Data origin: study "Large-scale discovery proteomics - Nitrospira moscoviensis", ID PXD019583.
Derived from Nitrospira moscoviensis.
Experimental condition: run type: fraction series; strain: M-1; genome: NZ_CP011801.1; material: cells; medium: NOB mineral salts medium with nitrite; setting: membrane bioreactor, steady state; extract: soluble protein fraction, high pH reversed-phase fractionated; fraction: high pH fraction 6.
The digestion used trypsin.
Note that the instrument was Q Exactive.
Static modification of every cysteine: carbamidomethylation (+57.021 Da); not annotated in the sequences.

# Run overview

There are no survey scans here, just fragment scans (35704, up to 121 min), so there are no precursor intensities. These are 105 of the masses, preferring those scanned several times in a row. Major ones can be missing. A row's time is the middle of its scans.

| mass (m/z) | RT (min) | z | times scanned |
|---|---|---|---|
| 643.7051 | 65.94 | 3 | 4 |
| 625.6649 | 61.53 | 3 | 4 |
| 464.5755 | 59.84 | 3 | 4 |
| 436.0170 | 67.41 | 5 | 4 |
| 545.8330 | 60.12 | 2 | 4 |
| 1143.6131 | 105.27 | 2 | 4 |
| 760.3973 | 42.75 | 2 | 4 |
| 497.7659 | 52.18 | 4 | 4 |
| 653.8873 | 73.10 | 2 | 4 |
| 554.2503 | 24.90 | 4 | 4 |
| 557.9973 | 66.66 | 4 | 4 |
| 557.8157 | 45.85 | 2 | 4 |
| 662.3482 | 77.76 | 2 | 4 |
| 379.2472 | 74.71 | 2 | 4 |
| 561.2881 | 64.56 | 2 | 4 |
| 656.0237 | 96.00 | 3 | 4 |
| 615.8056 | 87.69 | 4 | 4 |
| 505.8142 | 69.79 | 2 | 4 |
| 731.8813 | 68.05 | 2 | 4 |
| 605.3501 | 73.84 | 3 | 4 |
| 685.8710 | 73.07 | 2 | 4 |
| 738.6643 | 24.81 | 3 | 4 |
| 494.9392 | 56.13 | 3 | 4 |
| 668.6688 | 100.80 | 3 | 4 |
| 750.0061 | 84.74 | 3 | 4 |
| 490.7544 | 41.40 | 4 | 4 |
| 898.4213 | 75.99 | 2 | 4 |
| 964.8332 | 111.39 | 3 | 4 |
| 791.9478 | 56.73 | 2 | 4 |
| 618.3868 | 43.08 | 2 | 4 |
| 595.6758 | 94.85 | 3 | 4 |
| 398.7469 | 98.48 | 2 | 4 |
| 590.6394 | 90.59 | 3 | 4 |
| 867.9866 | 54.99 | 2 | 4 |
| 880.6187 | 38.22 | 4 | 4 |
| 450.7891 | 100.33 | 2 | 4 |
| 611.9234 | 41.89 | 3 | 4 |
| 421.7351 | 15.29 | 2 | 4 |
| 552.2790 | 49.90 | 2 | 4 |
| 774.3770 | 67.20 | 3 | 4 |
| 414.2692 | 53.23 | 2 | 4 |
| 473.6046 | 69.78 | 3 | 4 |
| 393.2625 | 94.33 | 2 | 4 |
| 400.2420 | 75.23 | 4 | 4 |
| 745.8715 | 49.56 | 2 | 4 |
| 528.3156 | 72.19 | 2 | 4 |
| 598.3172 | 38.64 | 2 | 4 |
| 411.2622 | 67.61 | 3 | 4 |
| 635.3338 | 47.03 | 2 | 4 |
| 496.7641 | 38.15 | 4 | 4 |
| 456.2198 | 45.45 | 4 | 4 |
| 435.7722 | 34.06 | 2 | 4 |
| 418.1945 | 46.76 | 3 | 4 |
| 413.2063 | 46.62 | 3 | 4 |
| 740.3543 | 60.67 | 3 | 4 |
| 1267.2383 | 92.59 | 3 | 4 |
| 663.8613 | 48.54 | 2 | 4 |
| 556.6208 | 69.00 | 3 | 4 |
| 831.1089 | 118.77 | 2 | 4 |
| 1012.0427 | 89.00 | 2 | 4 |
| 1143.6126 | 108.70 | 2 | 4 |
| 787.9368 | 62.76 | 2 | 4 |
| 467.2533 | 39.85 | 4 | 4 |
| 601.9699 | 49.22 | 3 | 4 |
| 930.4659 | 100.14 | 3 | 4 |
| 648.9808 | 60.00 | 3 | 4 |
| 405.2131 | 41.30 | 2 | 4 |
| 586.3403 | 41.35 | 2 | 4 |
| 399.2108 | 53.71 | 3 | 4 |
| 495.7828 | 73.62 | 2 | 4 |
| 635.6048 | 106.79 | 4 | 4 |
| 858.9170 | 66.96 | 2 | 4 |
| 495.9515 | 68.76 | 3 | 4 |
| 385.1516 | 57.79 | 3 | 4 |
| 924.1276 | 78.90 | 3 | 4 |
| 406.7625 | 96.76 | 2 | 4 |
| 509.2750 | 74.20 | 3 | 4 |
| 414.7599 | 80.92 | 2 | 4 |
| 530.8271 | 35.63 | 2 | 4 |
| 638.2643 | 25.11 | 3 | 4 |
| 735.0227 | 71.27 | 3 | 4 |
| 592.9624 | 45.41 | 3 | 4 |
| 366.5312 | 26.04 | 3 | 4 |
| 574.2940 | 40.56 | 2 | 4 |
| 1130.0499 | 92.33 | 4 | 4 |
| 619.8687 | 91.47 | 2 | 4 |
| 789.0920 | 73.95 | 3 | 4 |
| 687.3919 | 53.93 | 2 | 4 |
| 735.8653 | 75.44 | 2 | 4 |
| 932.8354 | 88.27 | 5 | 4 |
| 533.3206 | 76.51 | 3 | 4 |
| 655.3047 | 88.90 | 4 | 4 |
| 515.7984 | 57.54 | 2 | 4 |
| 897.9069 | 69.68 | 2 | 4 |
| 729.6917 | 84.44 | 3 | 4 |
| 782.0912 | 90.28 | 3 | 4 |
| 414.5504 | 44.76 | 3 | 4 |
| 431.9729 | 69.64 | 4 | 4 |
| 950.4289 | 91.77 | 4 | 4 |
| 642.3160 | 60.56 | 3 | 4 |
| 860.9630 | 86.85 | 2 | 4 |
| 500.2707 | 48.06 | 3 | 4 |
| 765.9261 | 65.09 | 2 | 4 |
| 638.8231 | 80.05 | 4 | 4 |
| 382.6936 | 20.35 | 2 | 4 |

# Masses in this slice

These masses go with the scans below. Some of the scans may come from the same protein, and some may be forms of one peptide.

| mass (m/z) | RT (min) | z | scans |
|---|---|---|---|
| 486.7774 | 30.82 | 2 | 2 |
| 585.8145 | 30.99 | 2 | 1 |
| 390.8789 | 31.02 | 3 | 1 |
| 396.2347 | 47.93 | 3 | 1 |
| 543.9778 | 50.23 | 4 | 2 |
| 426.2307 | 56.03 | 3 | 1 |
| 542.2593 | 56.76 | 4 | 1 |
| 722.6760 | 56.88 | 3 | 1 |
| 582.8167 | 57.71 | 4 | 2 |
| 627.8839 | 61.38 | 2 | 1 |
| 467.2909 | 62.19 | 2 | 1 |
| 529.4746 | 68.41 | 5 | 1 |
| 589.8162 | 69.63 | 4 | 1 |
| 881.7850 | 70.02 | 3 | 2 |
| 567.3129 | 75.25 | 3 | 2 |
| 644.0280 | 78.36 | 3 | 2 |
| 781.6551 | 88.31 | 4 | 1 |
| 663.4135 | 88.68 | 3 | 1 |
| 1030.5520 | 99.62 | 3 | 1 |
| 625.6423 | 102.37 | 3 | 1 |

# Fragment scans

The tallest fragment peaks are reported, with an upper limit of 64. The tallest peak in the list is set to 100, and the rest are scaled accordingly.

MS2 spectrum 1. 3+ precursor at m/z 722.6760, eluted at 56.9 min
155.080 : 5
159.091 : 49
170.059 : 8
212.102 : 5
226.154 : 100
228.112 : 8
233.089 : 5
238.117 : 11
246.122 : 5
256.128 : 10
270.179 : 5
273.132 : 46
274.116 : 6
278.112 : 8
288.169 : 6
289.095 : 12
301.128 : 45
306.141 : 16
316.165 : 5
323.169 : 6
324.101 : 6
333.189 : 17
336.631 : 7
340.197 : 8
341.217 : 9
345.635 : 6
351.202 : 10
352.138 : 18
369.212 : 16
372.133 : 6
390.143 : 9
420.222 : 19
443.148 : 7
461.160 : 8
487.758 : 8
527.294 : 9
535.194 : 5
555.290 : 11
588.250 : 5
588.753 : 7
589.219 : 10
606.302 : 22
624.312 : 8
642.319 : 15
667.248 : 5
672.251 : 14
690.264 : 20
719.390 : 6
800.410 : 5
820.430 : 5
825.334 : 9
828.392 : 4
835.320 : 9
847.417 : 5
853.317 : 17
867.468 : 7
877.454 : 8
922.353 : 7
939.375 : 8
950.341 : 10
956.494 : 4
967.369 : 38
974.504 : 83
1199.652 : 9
Peak identities: 333.189 y2, 420.222 y3, 606.302 y4, 719.390 y5, 820.430 y6, 877.454 y7, 974.504 y8, 487.758 y8^2, 1199.652 y10, 301.128 b2, 461.160 b3, 589.219 b4, 690.264 b5, 345.635 b5^2, 853.317 b6, 967.369 b7, 316.165 y2-17, 956.494 y8-18, 443.148 b3-18, 672.251 b5-18, 336.631 b5-18^2, 835.320 b6-18, 950.341 b7-17, 588.250 b9-17^2, 273.132 a2, 825.334 a6, 939.375 a7, 155.080 int. PG, 212.102 int. NP, 226.154 int. PK, 238.117 int. PGT-18, 246.122 int. WS-28, 256.128 int. PGT, 274.116 int. WS, 278.112 int. YN, 289.095 int. CQ, 324.101 int. YC, 340.197 int. NPK, 369.212 int. PGTL, 372.133 int. CQT-18, 390.143 int. CQT, 555.290 int. PGTLW, 642.319 int. PGTLWS, 159.091 imm. W, 588.753 b9-17^2 isotope
Match: HYCQTYNPKPGTLWSWK, 0.99

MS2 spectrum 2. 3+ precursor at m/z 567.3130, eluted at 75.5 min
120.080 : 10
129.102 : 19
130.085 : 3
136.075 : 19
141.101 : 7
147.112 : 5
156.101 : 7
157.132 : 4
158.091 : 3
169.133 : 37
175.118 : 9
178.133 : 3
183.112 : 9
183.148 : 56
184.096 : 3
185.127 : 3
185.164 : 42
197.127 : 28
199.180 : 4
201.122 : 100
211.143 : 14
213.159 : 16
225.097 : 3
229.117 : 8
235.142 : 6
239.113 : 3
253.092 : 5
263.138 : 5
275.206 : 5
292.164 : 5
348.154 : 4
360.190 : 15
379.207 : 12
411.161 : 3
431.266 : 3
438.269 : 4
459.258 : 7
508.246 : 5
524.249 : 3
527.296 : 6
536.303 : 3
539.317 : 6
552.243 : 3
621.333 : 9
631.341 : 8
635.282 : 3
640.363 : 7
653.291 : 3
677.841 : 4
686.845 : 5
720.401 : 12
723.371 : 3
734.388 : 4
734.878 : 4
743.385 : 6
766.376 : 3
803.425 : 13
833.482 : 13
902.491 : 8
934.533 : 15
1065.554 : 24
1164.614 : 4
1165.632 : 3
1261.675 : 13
Peak identities: 147.112 y1, 275.206 y2, 438.269 y3, 539.317 y4, 640.363 y5, 803.425 y6, 902.491 y7, 1065.554 y8, 1164.614 y9, 1261.675 y10, 631.341 y10^2, 229.117 b2, 536.303 b5, 129.102 y1-18, 130.085 y1-17, 201.122 a2, 360.190 int. PVY, 459.258 int. PVYV, 723.371 int. PVYVYT, 136.075 imm. Y
Match: DLPIPVYVYTTYKK, 0.99
Likely interfering peptide: VLLADDHTLVLEGFR, charge 3, m/z 566.64; its peaks: 175.118 y1, 213.159 b2, 379.207 y3, 508.246 y4, 621.333 y5, 720.401 y6, 833.482 y7, 934.533 y8

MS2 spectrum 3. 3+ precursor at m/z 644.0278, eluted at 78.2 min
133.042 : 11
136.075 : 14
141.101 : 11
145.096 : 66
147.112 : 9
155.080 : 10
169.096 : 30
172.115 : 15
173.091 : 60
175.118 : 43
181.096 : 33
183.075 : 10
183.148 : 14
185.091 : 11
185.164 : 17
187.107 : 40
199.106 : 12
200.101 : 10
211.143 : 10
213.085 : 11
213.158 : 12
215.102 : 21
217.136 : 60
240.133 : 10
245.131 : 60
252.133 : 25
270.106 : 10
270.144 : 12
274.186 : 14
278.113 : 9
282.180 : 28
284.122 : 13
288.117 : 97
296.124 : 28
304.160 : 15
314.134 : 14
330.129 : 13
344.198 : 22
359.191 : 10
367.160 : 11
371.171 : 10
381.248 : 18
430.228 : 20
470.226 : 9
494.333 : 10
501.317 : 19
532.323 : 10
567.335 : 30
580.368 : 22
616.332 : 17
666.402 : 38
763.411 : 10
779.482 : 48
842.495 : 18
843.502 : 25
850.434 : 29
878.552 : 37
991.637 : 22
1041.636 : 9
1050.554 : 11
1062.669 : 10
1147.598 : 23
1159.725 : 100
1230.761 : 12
Peak identities: 175.118 y1, 274.186 y2, 567.335 y5, 666.402 y6, 779.482 y7, 878.552 y8, 991.637 y9, 1062.669 y10, 1159.725 y11, 580.368 y11^2, 1230.761 y12, 173.091 b2, 288.117 b3, 155.080 b2-18, 270.106 b3-18, 145.096 a2, 141.101 int. AP-28, 169.096 int. AP, 181.096 int. PT-18, 185.091 int. DP-28, 185.164 int. LV-28, 187.107 int. DV-28, 199.106 int. PT, 213.085 int. DP, 213.158 int. LV, 215.102 int. DV, 240.133 int. APA, 252.133 int. PTA-18, 270.144 int. PTA, 282.180 int. PAL, 296.124 int. DPT-18, 314.134 int. DPT, 330.129 int. DVD, 381.248 int. PALV, 494.333 int. PALVI
Match: TADVDPTAPALVIVGHVVR, 0.99
Likely interfering peptide: AQSEPLCPSLSFDAALAR, charge 3, m/z 644.98; its peaks: 200.101 b2, 763.411 y7, 850.434 y8, 1050.554 y10, 1147.598 y11

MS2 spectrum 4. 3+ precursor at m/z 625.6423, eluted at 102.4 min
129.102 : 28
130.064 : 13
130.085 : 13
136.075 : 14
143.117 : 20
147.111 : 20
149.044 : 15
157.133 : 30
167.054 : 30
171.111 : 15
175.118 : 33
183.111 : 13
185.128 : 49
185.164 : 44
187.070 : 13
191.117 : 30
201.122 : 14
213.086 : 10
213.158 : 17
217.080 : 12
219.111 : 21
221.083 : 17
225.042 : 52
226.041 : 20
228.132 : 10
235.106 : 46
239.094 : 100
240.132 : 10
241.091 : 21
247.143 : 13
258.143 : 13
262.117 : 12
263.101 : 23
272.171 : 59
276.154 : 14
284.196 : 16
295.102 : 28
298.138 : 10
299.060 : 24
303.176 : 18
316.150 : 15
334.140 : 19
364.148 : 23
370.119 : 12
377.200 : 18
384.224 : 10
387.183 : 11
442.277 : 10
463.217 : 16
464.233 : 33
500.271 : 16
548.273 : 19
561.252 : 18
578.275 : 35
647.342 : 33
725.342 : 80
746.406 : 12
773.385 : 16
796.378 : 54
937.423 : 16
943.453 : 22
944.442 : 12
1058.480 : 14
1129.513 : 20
Peak identities: 147.111 y1, 276.154 y2, 377.200 y3, 464.233 y4, 578.275 y5, 725.342 y6, 796.378 y7, 943.453 y8, 1058.480 y9, 1129.513 y10, 185.128 b2, 284.196 b3, 500.271 b5, 647.342 b6, 746.406 b7, 129.102 y1-18, 130.085 y1-17, 258.143 y2-18, 561.252 y5-17, 463.217 y8-18^2, 157.133 a2, 298.138 int. VTD-18, 316.150 int. VTD, 334.140 int. ADF, 364.148 int. TDF, 387.183 int. AVTD
Match: LAVTDFVADFAFNSTEK, 0.99

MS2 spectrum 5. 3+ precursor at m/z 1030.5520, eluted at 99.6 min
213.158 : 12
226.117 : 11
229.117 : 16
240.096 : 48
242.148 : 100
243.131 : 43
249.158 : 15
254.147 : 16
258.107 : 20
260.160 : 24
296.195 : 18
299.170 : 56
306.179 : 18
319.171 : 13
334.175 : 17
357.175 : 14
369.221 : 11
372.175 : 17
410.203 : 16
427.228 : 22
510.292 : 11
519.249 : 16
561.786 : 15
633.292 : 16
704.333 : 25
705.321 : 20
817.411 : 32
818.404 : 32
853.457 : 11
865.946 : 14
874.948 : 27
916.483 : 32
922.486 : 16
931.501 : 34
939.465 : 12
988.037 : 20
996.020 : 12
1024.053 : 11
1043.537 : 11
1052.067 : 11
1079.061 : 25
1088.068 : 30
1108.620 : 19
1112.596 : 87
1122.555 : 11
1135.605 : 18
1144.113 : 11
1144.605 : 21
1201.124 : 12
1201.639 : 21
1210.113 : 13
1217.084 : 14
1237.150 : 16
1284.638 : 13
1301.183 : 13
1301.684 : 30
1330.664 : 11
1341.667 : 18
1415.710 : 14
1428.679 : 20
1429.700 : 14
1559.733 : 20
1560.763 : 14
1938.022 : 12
Peak identities: 260.160 y2, 299.170 b3, 427.228 b4, 1088.068 b21^2, 1144.605 b22^2, 1301.183 b25^2, 242.148 y2-18, 243.131 y2-17, 372.175 y3-17, 1135.605 y10-17, 410.203 b4-17, 1079.061 b21-18^2, 226.117 int. PAG, 357.175 int. VEQ, 1301.684 b25^2 isotope
Match: GQLQIAEIVRPQPAGASGYHTIIAEVEQI selected as M+1, 0.60 or anything else, 0.40

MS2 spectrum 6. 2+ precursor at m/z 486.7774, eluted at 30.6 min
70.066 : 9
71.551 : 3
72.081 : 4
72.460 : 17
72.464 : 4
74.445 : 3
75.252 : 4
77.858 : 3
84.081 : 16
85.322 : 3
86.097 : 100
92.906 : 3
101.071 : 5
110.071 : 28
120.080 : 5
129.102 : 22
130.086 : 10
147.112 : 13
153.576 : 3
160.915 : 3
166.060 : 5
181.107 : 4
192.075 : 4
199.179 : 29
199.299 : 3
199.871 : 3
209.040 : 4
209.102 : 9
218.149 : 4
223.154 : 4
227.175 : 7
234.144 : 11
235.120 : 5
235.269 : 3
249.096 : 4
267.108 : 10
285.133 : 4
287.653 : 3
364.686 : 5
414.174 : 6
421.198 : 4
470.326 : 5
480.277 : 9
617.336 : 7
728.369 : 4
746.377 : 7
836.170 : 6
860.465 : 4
Peak identities: 147.112 y1, 234.144 y2, 480.277 y4, 617.336 y5, 746.377 y6, 227.175 b2, 129.102 y1-18, 130.086 y1-17, 728.369 y6-18, 364.686 y6-18^2, 199.179 a2, 249.096 int. EH-18, 267.108 int. EH, 285.133 int. HF, 414.174 int. EHF, 72.081 imm. V, 84.081 imm. K-17, 86.097 imm. L/I, 110.071 imm. H, 120.080 imm. F
Match: LLEHFVSK, 0.99

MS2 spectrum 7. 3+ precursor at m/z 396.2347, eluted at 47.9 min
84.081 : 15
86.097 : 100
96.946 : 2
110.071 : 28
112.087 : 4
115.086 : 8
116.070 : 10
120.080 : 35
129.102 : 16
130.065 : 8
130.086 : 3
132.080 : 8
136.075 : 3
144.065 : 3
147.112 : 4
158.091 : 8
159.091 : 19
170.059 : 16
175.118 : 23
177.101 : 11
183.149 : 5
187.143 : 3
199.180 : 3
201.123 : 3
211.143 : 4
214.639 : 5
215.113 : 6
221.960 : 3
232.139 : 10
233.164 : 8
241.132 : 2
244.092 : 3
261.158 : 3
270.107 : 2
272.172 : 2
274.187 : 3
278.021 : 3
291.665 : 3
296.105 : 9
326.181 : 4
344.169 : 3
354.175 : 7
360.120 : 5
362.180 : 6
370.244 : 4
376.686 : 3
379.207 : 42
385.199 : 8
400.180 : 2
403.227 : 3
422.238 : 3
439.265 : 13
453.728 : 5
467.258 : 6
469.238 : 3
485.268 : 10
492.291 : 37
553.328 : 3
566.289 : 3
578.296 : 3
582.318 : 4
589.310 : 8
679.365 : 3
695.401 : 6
Peak identities: 175.118 y1, 232.139 y2, 379.207 y3, 492.291 y4, 370.244 b4, 485.268 b5, 582.318 b6, 291.665 b6^2, 695.401 b7, 158.091 y1-17, 215.113 y2-17, 362.180 y3-17, 467.258 b5-18, 183.149 int. PL-28, 211.143 int. PL, 233.164 int. IF-28, 244.092 int. AGD, 261.158 int. IF, 270.107 int. GDP, 84.081 imm. K-17, 86.097 imm. L/I, 112.087 imm. R-17, 120.080 imm. F
Match: LKAGDPLIFGR, 0.99

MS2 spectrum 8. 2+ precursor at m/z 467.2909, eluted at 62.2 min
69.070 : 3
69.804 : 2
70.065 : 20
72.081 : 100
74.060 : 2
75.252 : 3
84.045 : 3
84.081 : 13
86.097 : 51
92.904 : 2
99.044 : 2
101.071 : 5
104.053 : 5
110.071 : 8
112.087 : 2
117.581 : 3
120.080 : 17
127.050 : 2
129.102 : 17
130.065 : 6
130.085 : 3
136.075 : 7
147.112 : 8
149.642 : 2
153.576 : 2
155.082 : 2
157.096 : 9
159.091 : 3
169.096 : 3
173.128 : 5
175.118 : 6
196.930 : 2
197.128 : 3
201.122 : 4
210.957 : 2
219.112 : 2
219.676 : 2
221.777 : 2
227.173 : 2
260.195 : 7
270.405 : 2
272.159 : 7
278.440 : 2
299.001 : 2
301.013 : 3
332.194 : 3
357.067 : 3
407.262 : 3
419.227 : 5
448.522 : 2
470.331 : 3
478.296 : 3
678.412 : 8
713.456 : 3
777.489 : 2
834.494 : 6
Peak identities: 147.112 y1, 260.195 y2, 407.262 y3, 478.296 y4, 678.412 y6, 777.489 y7, 834.494 y8, 157.096 b2, 130.085 y1-17, 129.102 a2, 173.128 int. SL-28, 201.122 int. SL, 219.112 int. AF, 272.159 int. SLA, 332.194 int. LAF, 419.227 int. SLAF, 72.081 imm. V, 84.081 imm. K-17, 86.097 imm. L/I, 120.080 imm. F
Match: VGVSLAFIK, 0.99

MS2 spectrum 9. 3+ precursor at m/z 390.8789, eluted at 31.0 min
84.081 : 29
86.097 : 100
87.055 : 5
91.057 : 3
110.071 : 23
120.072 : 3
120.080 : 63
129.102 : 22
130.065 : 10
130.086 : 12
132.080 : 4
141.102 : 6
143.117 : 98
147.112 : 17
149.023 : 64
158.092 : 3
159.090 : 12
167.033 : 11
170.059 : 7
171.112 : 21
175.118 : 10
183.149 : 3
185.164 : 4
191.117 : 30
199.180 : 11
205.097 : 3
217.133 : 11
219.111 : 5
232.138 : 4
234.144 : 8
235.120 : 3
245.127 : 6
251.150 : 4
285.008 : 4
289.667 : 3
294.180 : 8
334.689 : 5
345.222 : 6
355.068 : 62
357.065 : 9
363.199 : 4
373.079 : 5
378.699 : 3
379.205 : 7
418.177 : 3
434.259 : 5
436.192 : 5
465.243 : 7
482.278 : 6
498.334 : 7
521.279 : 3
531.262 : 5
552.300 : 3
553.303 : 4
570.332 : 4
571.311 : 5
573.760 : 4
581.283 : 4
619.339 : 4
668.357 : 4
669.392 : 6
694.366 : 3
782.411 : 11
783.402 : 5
Peak identities: 147.112 y1, 234.144 y2, 434.259 y4, 571.311 y5, 334.689 y6^2, 363.199 y7^2, 782.411 y8, 465.243 y9^2, 171.112 b2, 129.102 y1-18, 130.086 y1-17, 553.303 y5-18, 143.117 a2, 191.117 int. AF-28, 205.097 int. FG, 219.111 int. AF, 84.081 imm. K-17, 86.097 imm. L/I, 110.071 imm. H, 120.080 imm. F
Match: GIAFGGPHSISK, 0.99

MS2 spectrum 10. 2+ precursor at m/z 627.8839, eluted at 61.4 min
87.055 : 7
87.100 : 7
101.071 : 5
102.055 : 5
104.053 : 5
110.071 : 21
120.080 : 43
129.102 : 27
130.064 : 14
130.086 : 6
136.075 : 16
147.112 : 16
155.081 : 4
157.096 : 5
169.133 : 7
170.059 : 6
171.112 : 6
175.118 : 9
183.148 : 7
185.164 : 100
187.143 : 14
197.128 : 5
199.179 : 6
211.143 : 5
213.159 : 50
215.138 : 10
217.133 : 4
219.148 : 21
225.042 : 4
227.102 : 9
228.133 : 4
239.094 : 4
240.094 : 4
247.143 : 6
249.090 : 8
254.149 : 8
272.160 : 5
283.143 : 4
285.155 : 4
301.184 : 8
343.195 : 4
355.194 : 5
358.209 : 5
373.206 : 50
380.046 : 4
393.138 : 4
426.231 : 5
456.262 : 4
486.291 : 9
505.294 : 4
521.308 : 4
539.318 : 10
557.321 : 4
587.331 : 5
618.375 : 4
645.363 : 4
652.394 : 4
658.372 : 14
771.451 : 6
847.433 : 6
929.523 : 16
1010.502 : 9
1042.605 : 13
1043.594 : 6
Peak identities: 147.112 y1, 373.206 y3, 486.291 y4, 587.331 y5, 658.372 y6, 771.451 y7, 929.523 y9, 1042.605 y10, 213.159 b2, 129.102 y1-18, 130.086 y1-17, 355.194 y3-18, 456.262 y9-18^2, 185.164 a2, 171.112 int. IG, 183.148 int. LP-28, 187.143 int. TL-28, 197.128 int. TL-18, 211.143 int. LP, 215.138 int. TL, 227.102 int. PE, 254.149 int. IGT-18, 272.160 int. IGT, 343.195 int. GTLA, 102.055 imm. E
Match: VIIGTLATLPEK, 0.99

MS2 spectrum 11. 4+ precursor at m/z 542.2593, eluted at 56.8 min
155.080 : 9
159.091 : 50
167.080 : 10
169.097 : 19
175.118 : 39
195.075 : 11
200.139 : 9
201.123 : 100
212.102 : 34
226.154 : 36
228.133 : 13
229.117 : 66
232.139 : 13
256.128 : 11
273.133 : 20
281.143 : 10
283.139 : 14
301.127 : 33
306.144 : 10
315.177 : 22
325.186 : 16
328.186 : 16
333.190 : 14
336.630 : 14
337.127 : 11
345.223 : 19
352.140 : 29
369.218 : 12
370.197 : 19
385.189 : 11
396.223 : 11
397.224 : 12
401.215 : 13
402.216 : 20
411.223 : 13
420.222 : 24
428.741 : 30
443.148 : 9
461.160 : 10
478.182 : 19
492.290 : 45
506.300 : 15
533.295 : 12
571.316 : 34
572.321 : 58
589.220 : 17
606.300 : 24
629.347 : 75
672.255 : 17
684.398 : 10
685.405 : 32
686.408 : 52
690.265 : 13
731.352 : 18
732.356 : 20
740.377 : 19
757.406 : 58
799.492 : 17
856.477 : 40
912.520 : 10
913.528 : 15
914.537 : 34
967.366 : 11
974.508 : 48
The same neutral mass as scan 1, in a different charge state and at about the same time. The peaks in common include that scan's b3, b4, b5, b7, y2, y3, y4 and y8.
Peak identities: 333.190 y2, 420.222 y3, 606.300 y4, 974.508 y8, 301.127 b2, 461.160 b3, 589.220 b4, 690.265 b5, 967.366 b7, 315.177 y2-18, 402.216 y3-18, 443.148 b3-18, 672.255 b5-18, 336.630 b5-18^2, 337.127 b5-17^2, 273.133 a2, 256.128 int. PGT, 401.215 int. TLW, 159.091 imm. W
Match: HYCQTYNPKPGTLWSWK, 0.99

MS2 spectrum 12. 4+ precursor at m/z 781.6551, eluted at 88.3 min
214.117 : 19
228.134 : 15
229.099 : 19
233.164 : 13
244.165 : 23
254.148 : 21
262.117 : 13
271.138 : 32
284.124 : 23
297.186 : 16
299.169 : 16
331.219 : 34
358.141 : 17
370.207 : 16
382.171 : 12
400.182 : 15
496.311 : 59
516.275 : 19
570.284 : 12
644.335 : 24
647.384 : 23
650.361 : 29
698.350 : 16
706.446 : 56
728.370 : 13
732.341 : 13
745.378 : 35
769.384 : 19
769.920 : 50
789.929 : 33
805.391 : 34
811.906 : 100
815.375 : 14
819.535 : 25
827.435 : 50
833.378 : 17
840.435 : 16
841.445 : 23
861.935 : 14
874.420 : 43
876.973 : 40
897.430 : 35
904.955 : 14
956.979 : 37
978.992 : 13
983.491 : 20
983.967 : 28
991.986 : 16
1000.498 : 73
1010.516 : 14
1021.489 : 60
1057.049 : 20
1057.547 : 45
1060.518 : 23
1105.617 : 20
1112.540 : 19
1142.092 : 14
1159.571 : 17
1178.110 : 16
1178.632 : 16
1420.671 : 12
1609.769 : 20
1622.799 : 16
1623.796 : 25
Peak identities: 331.219 y2, 647.384 y11^2, 769.920 y13^2, 827.435 y14^2, 876.973 y15^2, 956.979 y16^2, 1000.498 y17^2, 1057.049 y18^2, 1142.092 y20^2, 271.138 b3, 370.207 b4, 698.350 b7, 769.384 b8, 840.435 b9, 897.430 b10, 1010.516 b11, 983.491 b28^3, 991.986 y17-17^2, 1105.617 b12-18, 284.124 int. PEG, 299.169 int. QAV, 400.182 int. QAEA, 841.445 b9 isotope, 1057.547 y18^2 isotope
Match: AQAVQAEAAGILSCVDMNPILLKPEGDRR selected as M+1, 0.99

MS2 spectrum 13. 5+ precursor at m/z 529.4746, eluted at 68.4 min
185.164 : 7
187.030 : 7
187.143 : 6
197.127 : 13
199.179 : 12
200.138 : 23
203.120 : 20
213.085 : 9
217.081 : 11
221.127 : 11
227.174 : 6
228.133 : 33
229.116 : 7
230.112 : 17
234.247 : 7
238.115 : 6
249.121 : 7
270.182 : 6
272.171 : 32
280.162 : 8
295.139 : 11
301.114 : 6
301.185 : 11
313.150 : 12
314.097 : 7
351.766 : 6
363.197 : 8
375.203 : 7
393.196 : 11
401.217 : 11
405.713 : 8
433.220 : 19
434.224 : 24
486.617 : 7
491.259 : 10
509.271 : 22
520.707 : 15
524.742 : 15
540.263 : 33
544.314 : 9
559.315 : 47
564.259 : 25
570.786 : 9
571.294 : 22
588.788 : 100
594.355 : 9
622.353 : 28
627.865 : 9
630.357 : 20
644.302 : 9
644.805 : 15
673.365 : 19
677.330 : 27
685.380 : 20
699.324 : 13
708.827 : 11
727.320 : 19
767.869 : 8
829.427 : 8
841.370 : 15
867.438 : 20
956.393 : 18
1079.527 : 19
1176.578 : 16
Peak identities: 301.185 y3, 544.314 y5, 673.365 y6, 405.713 y7^2, 867.438 y8, 434.224 y8^2, 1079.527 y10, 540.263 y10^2, 1176.578 y11, 588.788 y11^2, 767.869 y14^2, 313.150 b4, 509.271 b6, 622.353 b7, 644.302 y12-18^2, 644.805 y12-17^2, 708.827 y13-17^2, 295.139 b4-18, 491.259 b6-18, 375.203 int. NLF
Match: GPASPVIINLFTQEPPDGHESRPGK, 0.90

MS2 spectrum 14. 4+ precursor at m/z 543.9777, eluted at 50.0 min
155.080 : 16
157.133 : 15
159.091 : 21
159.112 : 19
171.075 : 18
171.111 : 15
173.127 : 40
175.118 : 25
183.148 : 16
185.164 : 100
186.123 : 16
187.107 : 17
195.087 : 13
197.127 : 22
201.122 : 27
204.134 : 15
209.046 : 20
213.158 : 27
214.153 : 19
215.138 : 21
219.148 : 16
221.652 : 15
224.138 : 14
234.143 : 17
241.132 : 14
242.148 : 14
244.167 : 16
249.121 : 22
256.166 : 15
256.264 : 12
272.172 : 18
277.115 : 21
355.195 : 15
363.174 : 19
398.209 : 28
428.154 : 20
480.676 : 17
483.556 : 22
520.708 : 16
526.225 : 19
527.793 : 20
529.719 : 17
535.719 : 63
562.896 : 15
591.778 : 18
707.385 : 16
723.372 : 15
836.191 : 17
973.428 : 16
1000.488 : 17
Peak identities: nothing assigned
Match: unassigned

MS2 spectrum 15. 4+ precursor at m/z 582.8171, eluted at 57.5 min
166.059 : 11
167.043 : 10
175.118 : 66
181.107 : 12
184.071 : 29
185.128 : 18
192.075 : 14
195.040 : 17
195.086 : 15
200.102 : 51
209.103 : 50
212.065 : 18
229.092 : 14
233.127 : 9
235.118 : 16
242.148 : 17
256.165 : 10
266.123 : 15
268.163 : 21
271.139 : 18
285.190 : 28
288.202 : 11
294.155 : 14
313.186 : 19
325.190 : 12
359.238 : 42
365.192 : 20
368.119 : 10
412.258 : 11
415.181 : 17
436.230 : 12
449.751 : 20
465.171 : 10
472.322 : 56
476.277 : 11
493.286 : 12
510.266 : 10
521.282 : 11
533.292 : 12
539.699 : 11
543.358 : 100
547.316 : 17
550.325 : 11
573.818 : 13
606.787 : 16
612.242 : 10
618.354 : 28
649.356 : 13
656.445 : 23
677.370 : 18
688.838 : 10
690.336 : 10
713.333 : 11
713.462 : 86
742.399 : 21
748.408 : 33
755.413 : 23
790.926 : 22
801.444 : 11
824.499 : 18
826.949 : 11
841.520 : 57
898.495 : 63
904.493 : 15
Peak identities: 175.118 y1, 288.202 y2, 359.238 y3, 472.322 y4, 543.358 y5, 656.445 y6, 713.462 y7, 841.520 y8, 742.399 y13^2, 790.926 y14^2, 904.493 y17^2, 200.102 b3, 313.186 b4, 521.282 b6, 677.370 b8, 748.408 b9, 606.787 b13^2, 824.499 y8-17, 285.190 a4, 493.286 a6, 181.107 int. AH-28, 185.128 int. AI, 195.086 int. HG, 209.103 int. AH, 235.118 int. PH, 242.148 int. GAI, 256.165 int. AIA, 266.123 int. AHG, 268.163 int. VAP, 294.155 int. HGV, 365.192 int. AHGV, 368.119 int. HDD, 465.171 int. PHDD, 612.242 int. PHDDF
Match: AGAIAHGVAPHDDFKQGLALALR, 0.99

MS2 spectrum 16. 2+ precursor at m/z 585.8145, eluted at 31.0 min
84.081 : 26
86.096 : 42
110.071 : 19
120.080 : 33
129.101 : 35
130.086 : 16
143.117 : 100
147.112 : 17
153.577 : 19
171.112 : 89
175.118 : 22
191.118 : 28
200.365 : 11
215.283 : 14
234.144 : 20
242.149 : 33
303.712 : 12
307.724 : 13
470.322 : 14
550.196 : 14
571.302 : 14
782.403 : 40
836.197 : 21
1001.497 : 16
The same neutral mass as scan 9, in a different charge state and at about the same time. Shared peaks include scan 9's b2, y1, y2 and y8.
Peak identities: 147.112 y1, 234.144 y2, 782.403 y8, 171.112 b2, 242.149 b3, 129.101 y1-18, 130.086 y1-17, 143.117 a2, 84.081 imm. K-17, 86.096 imm. L/I, 110.071 imm. H, 120.080 imm. F
Match: GIAFGGPHSISK, 0.90

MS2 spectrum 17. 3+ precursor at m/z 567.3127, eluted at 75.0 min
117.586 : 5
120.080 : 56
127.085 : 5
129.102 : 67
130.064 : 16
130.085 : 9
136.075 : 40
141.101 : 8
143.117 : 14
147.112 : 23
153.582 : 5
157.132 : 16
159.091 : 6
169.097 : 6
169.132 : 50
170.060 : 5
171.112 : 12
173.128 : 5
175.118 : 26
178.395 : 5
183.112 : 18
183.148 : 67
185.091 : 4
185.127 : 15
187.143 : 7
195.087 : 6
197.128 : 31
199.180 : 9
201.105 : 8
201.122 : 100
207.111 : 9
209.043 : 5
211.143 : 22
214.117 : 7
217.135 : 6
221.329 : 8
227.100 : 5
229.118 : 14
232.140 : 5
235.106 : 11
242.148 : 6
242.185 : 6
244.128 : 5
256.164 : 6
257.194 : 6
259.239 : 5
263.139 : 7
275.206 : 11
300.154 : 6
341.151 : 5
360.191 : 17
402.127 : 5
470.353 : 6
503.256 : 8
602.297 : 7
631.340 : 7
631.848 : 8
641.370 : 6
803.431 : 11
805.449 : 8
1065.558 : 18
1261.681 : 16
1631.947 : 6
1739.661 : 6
Same precursor as scan 2 and at about the same time. Shared peaks include scan 2's b2, y1, y2, y6, y8, y10 and y10^2.
Peak identities: 147.112 y1, 275.206 y2, 803.431 y6, 1065.558 y8, 1261.681 y10, 631.340 y10^2, 229.118 b2, 129.102 y1-18, 130.085 y1-17, 257.194 y2-18, 201.122 a2, 360.191 int. PVY, 136.075 imm. Y
Match: DLPIPVYVYTTYKK, 0.90

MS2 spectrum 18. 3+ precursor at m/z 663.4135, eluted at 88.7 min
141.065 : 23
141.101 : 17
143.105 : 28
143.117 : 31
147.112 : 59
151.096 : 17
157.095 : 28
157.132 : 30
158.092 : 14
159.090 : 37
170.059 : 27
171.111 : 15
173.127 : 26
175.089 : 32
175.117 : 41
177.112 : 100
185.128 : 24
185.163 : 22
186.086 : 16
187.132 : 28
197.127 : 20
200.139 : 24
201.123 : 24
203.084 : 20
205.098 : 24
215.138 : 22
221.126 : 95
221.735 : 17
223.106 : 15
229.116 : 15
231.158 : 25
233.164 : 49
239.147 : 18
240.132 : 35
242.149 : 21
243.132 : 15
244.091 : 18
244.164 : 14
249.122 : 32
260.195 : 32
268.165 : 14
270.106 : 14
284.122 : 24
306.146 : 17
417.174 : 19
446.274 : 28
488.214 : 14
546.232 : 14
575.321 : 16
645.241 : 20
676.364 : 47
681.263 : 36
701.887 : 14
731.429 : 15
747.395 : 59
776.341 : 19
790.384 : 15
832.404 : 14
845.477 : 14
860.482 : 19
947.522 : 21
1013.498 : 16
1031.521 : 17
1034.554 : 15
Peak identities: nothing assigned
Match: not identified
Some peaks fit a peptide that may have been co-isolated: TFGCGSAIASSSLATEWLK, charge 3, m/z 662.66; its peaks: 147.112 y1, 249.122 b2, 260.195 y2, 306.146 b3, 446.274 y3, 575.321 y4, 676.364 y5, 681.263 b7, 860.482 y7, 947.522 y8, 1034.554 y9

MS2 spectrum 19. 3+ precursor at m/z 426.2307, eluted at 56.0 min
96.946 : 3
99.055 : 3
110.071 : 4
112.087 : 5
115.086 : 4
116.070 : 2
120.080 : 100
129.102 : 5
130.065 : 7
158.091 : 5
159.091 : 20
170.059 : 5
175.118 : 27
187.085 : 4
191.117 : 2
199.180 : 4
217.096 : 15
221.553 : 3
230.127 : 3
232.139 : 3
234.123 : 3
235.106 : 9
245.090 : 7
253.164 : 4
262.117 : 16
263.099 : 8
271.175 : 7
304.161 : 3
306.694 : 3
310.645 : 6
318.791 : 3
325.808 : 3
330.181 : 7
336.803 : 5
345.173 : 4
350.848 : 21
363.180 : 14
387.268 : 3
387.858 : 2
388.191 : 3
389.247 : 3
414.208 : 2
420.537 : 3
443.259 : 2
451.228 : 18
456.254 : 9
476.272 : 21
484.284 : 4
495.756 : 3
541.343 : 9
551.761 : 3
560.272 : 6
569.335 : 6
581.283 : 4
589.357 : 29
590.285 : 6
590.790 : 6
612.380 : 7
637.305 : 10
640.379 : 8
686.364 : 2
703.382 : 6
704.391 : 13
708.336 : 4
Peak identities: 175.118 y1, 304.161 y2, 451.228 y3, 637.305 y4, 708.336 y5, 456.254 b4, 569.335 b5, 640.379 b6, 158.091 y1-17, 310.645 y4-17^2, 253.164 b2-17, 191.117 b3-18^2, 541.343 a5, 612.380 a6, 112.087 imm. R-17, 120.080 imm. F, 159.091 imm. W
Match: LREGIAWFER, 0.99

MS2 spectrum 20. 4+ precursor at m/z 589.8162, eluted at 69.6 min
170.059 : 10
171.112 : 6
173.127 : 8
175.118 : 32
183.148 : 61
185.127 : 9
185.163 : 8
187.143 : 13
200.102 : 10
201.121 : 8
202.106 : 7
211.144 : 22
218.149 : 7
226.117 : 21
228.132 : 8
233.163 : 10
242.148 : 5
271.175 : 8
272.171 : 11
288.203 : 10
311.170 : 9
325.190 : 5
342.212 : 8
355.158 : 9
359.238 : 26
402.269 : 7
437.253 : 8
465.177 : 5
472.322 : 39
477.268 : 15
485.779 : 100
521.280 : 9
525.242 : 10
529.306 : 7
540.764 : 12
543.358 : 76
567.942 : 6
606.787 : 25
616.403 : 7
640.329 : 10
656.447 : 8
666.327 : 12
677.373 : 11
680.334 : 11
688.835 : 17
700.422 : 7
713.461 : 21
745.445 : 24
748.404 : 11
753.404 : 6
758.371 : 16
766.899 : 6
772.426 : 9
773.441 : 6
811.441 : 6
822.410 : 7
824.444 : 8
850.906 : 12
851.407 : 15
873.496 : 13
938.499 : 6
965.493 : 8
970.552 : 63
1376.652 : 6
Relative to scan 15, the neutral mass is about 28.00 Da heavier. Recurring here: scan 15's b13^2, y1, y2, y3, y4, y5, y6 and y7.
Peak identities: 175.118 y1, 288.203 y2, 359.238 y3, 472.322 y4, 543.358 y5, 656.447 y6, 713.461 y7, 200.102 b3, 521.280 b6, 677.373 b8, 748.404 b9, 606.787 b13^2, 680.334 b14^2, 758.371 b15^2, 822.410 b16^2, 850.906 b17^2, 271.175 y2-17, 342.212 y3-17, 228.132 int. GVA, 242.148 int. GAI, 851.407 b17^2 isotope
Match: AGAIAHGVAPHDDFK(+27.99)QGLALALR, 0.90

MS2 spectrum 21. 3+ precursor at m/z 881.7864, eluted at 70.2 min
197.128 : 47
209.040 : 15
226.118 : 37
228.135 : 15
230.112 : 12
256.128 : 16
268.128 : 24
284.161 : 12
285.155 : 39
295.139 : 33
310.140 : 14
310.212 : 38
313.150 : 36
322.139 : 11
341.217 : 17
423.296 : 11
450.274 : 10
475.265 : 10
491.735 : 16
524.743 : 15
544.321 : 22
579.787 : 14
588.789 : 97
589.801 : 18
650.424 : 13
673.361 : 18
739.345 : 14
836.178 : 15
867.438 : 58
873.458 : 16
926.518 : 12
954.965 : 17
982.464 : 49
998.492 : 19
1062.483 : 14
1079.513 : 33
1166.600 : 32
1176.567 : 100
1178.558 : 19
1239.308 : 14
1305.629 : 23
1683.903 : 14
The same neutral mass as scan 13, at another charge, but 2 min later. Recurring here: scan 13's b4, y5, y6, y8, y10, y11 and y11^2.
Peak identities: 544.321 y5, 673.361 y6, 867.438 y8, 982.464 y9, 491.735 y9^2, 1079.513 y10, 1176.567 y11, 588.789 y11^2, 1305.629 y12, 954.965 y17^2, 226.118 b3, 313.150 b4, 284.161 y3-17, 1062.483 y10-17, 579.787 y11-18^2, 295.139 b4-18, 285.155 a4, 197.128 int. PV, 228.135 int. IN, 230.112 int. TQ, 256.128 int. PAS, 310.140 int. PPD, 310.212 int. PVI, 341.217 int. IIN, 423.296 int. PVII, 650.424 int. PVIINL
Match: GPASPVIINLFTQEPPDGHESRPGK, 0.90

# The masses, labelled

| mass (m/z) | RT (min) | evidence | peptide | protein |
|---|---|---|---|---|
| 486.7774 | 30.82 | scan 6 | LLEHFVSK | Putative Cytochrome c biogenesis protein, ResB-like (A0A0K2G842) |
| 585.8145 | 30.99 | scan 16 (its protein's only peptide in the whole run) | GIAFGGPHSISK | Conserved exported protein (A0A0K2G9Y7) (rests on one peptide) |
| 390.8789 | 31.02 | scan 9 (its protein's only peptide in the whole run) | GIAFGGPHSISK | Conserved exported protein (A0A0K2G9Y7) (rests on one peptide) |
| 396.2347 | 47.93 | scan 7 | LKAGDPLIFGR | cobA |
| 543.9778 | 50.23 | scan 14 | unassigned | - |
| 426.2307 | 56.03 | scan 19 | LREGIAWFER | cobA |
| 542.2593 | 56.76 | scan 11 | HYCQTYNPKPGTLWSWK | Appr-1-p processing enzyme family protein (A0A0K2G7B8) |
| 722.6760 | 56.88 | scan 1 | HYCQTYNPKPGTLWSWK | Appr-1-p processing enzyme family protein (A0A0K2G7B8) |
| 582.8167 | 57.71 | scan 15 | AGAIAHGVAPHDDFKQGLALALR | Appr-1-p processing enzyme family protein (A0A0K2G7B8) |
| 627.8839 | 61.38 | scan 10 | VIIGTLATLPEK | cobA |
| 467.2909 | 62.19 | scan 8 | VGVSLAFIK | Putative Cytochrome c biogenesis protein, ResB-like (A0A0K2G842) |
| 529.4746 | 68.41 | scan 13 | GPASPVIINLFTQEPPDGHESRPGK | Appr-1-p processing enzyme family protein (A0A0K2G7B8) |
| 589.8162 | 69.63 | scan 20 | AGAIAHGVAPHDDFK(+27.99)QGLALALR | Appr-1-p processing enzyme family protein (A0A0K2G7B8) |
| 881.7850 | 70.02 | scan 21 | GPASPVIINLFTQEPPDGHESRPGK | Appr-1-p processing enzyme family protein (A0A0K2G7B8) |
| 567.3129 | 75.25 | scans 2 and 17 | DLPIPVYVYTTYKK | Appr-1-p processing enzyme family protein (A0A0K2G7B8) |
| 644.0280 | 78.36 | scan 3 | TADVDPTAPALVIVGHVVR | cobA |
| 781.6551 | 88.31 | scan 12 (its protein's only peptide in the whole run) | AQAVQAEAAGILSCVDMNPILLKPEGDRR selected as M+1 | cobQ (rests on one peptide) |
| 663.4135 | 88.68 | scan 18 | unassigned | - |
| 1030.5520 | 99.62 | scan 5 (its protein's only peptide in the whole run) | GQLQIAEIVRPQPAGASGYHTIIAEVEQI selected as M+1 (uncertain) | Conserved exported protein (A0A0K2G9Y7), if the peptide is right (rests on one peptide) |
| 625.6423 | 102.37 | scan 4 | LAVTDFVADFAFNSTEK | Putative Cytochrome c biogenesis protein, ResB-like (A0A0K2G842) |

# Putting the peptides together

- Scans 1, 2, 11, 13, 15, 17, 20 and 21: 4 peptides of Appr-1-p processing enzyme family protein (NITMOv2_0033, A0A0K2G7B8). These scans cover residues 14-36, 48-89 and 141-154 of its 161 residues.
- Scans 3, 7, 10 and 19: 4 peptides of uroporphyrinogen-III C-methyltransferase (cobA, A0A0K2GAM7). These scans cover residues 92-102 and 214-254 of its 491 residues.
- Scans 4, 6 and 8: 3 peptides of Putative Cytochrome c biogenesis protein, ResB-like (NITMOv2_0705, A0A0K2G842). These scans cover residues 123-131, 152-159 and 326-342 of its 478 residues.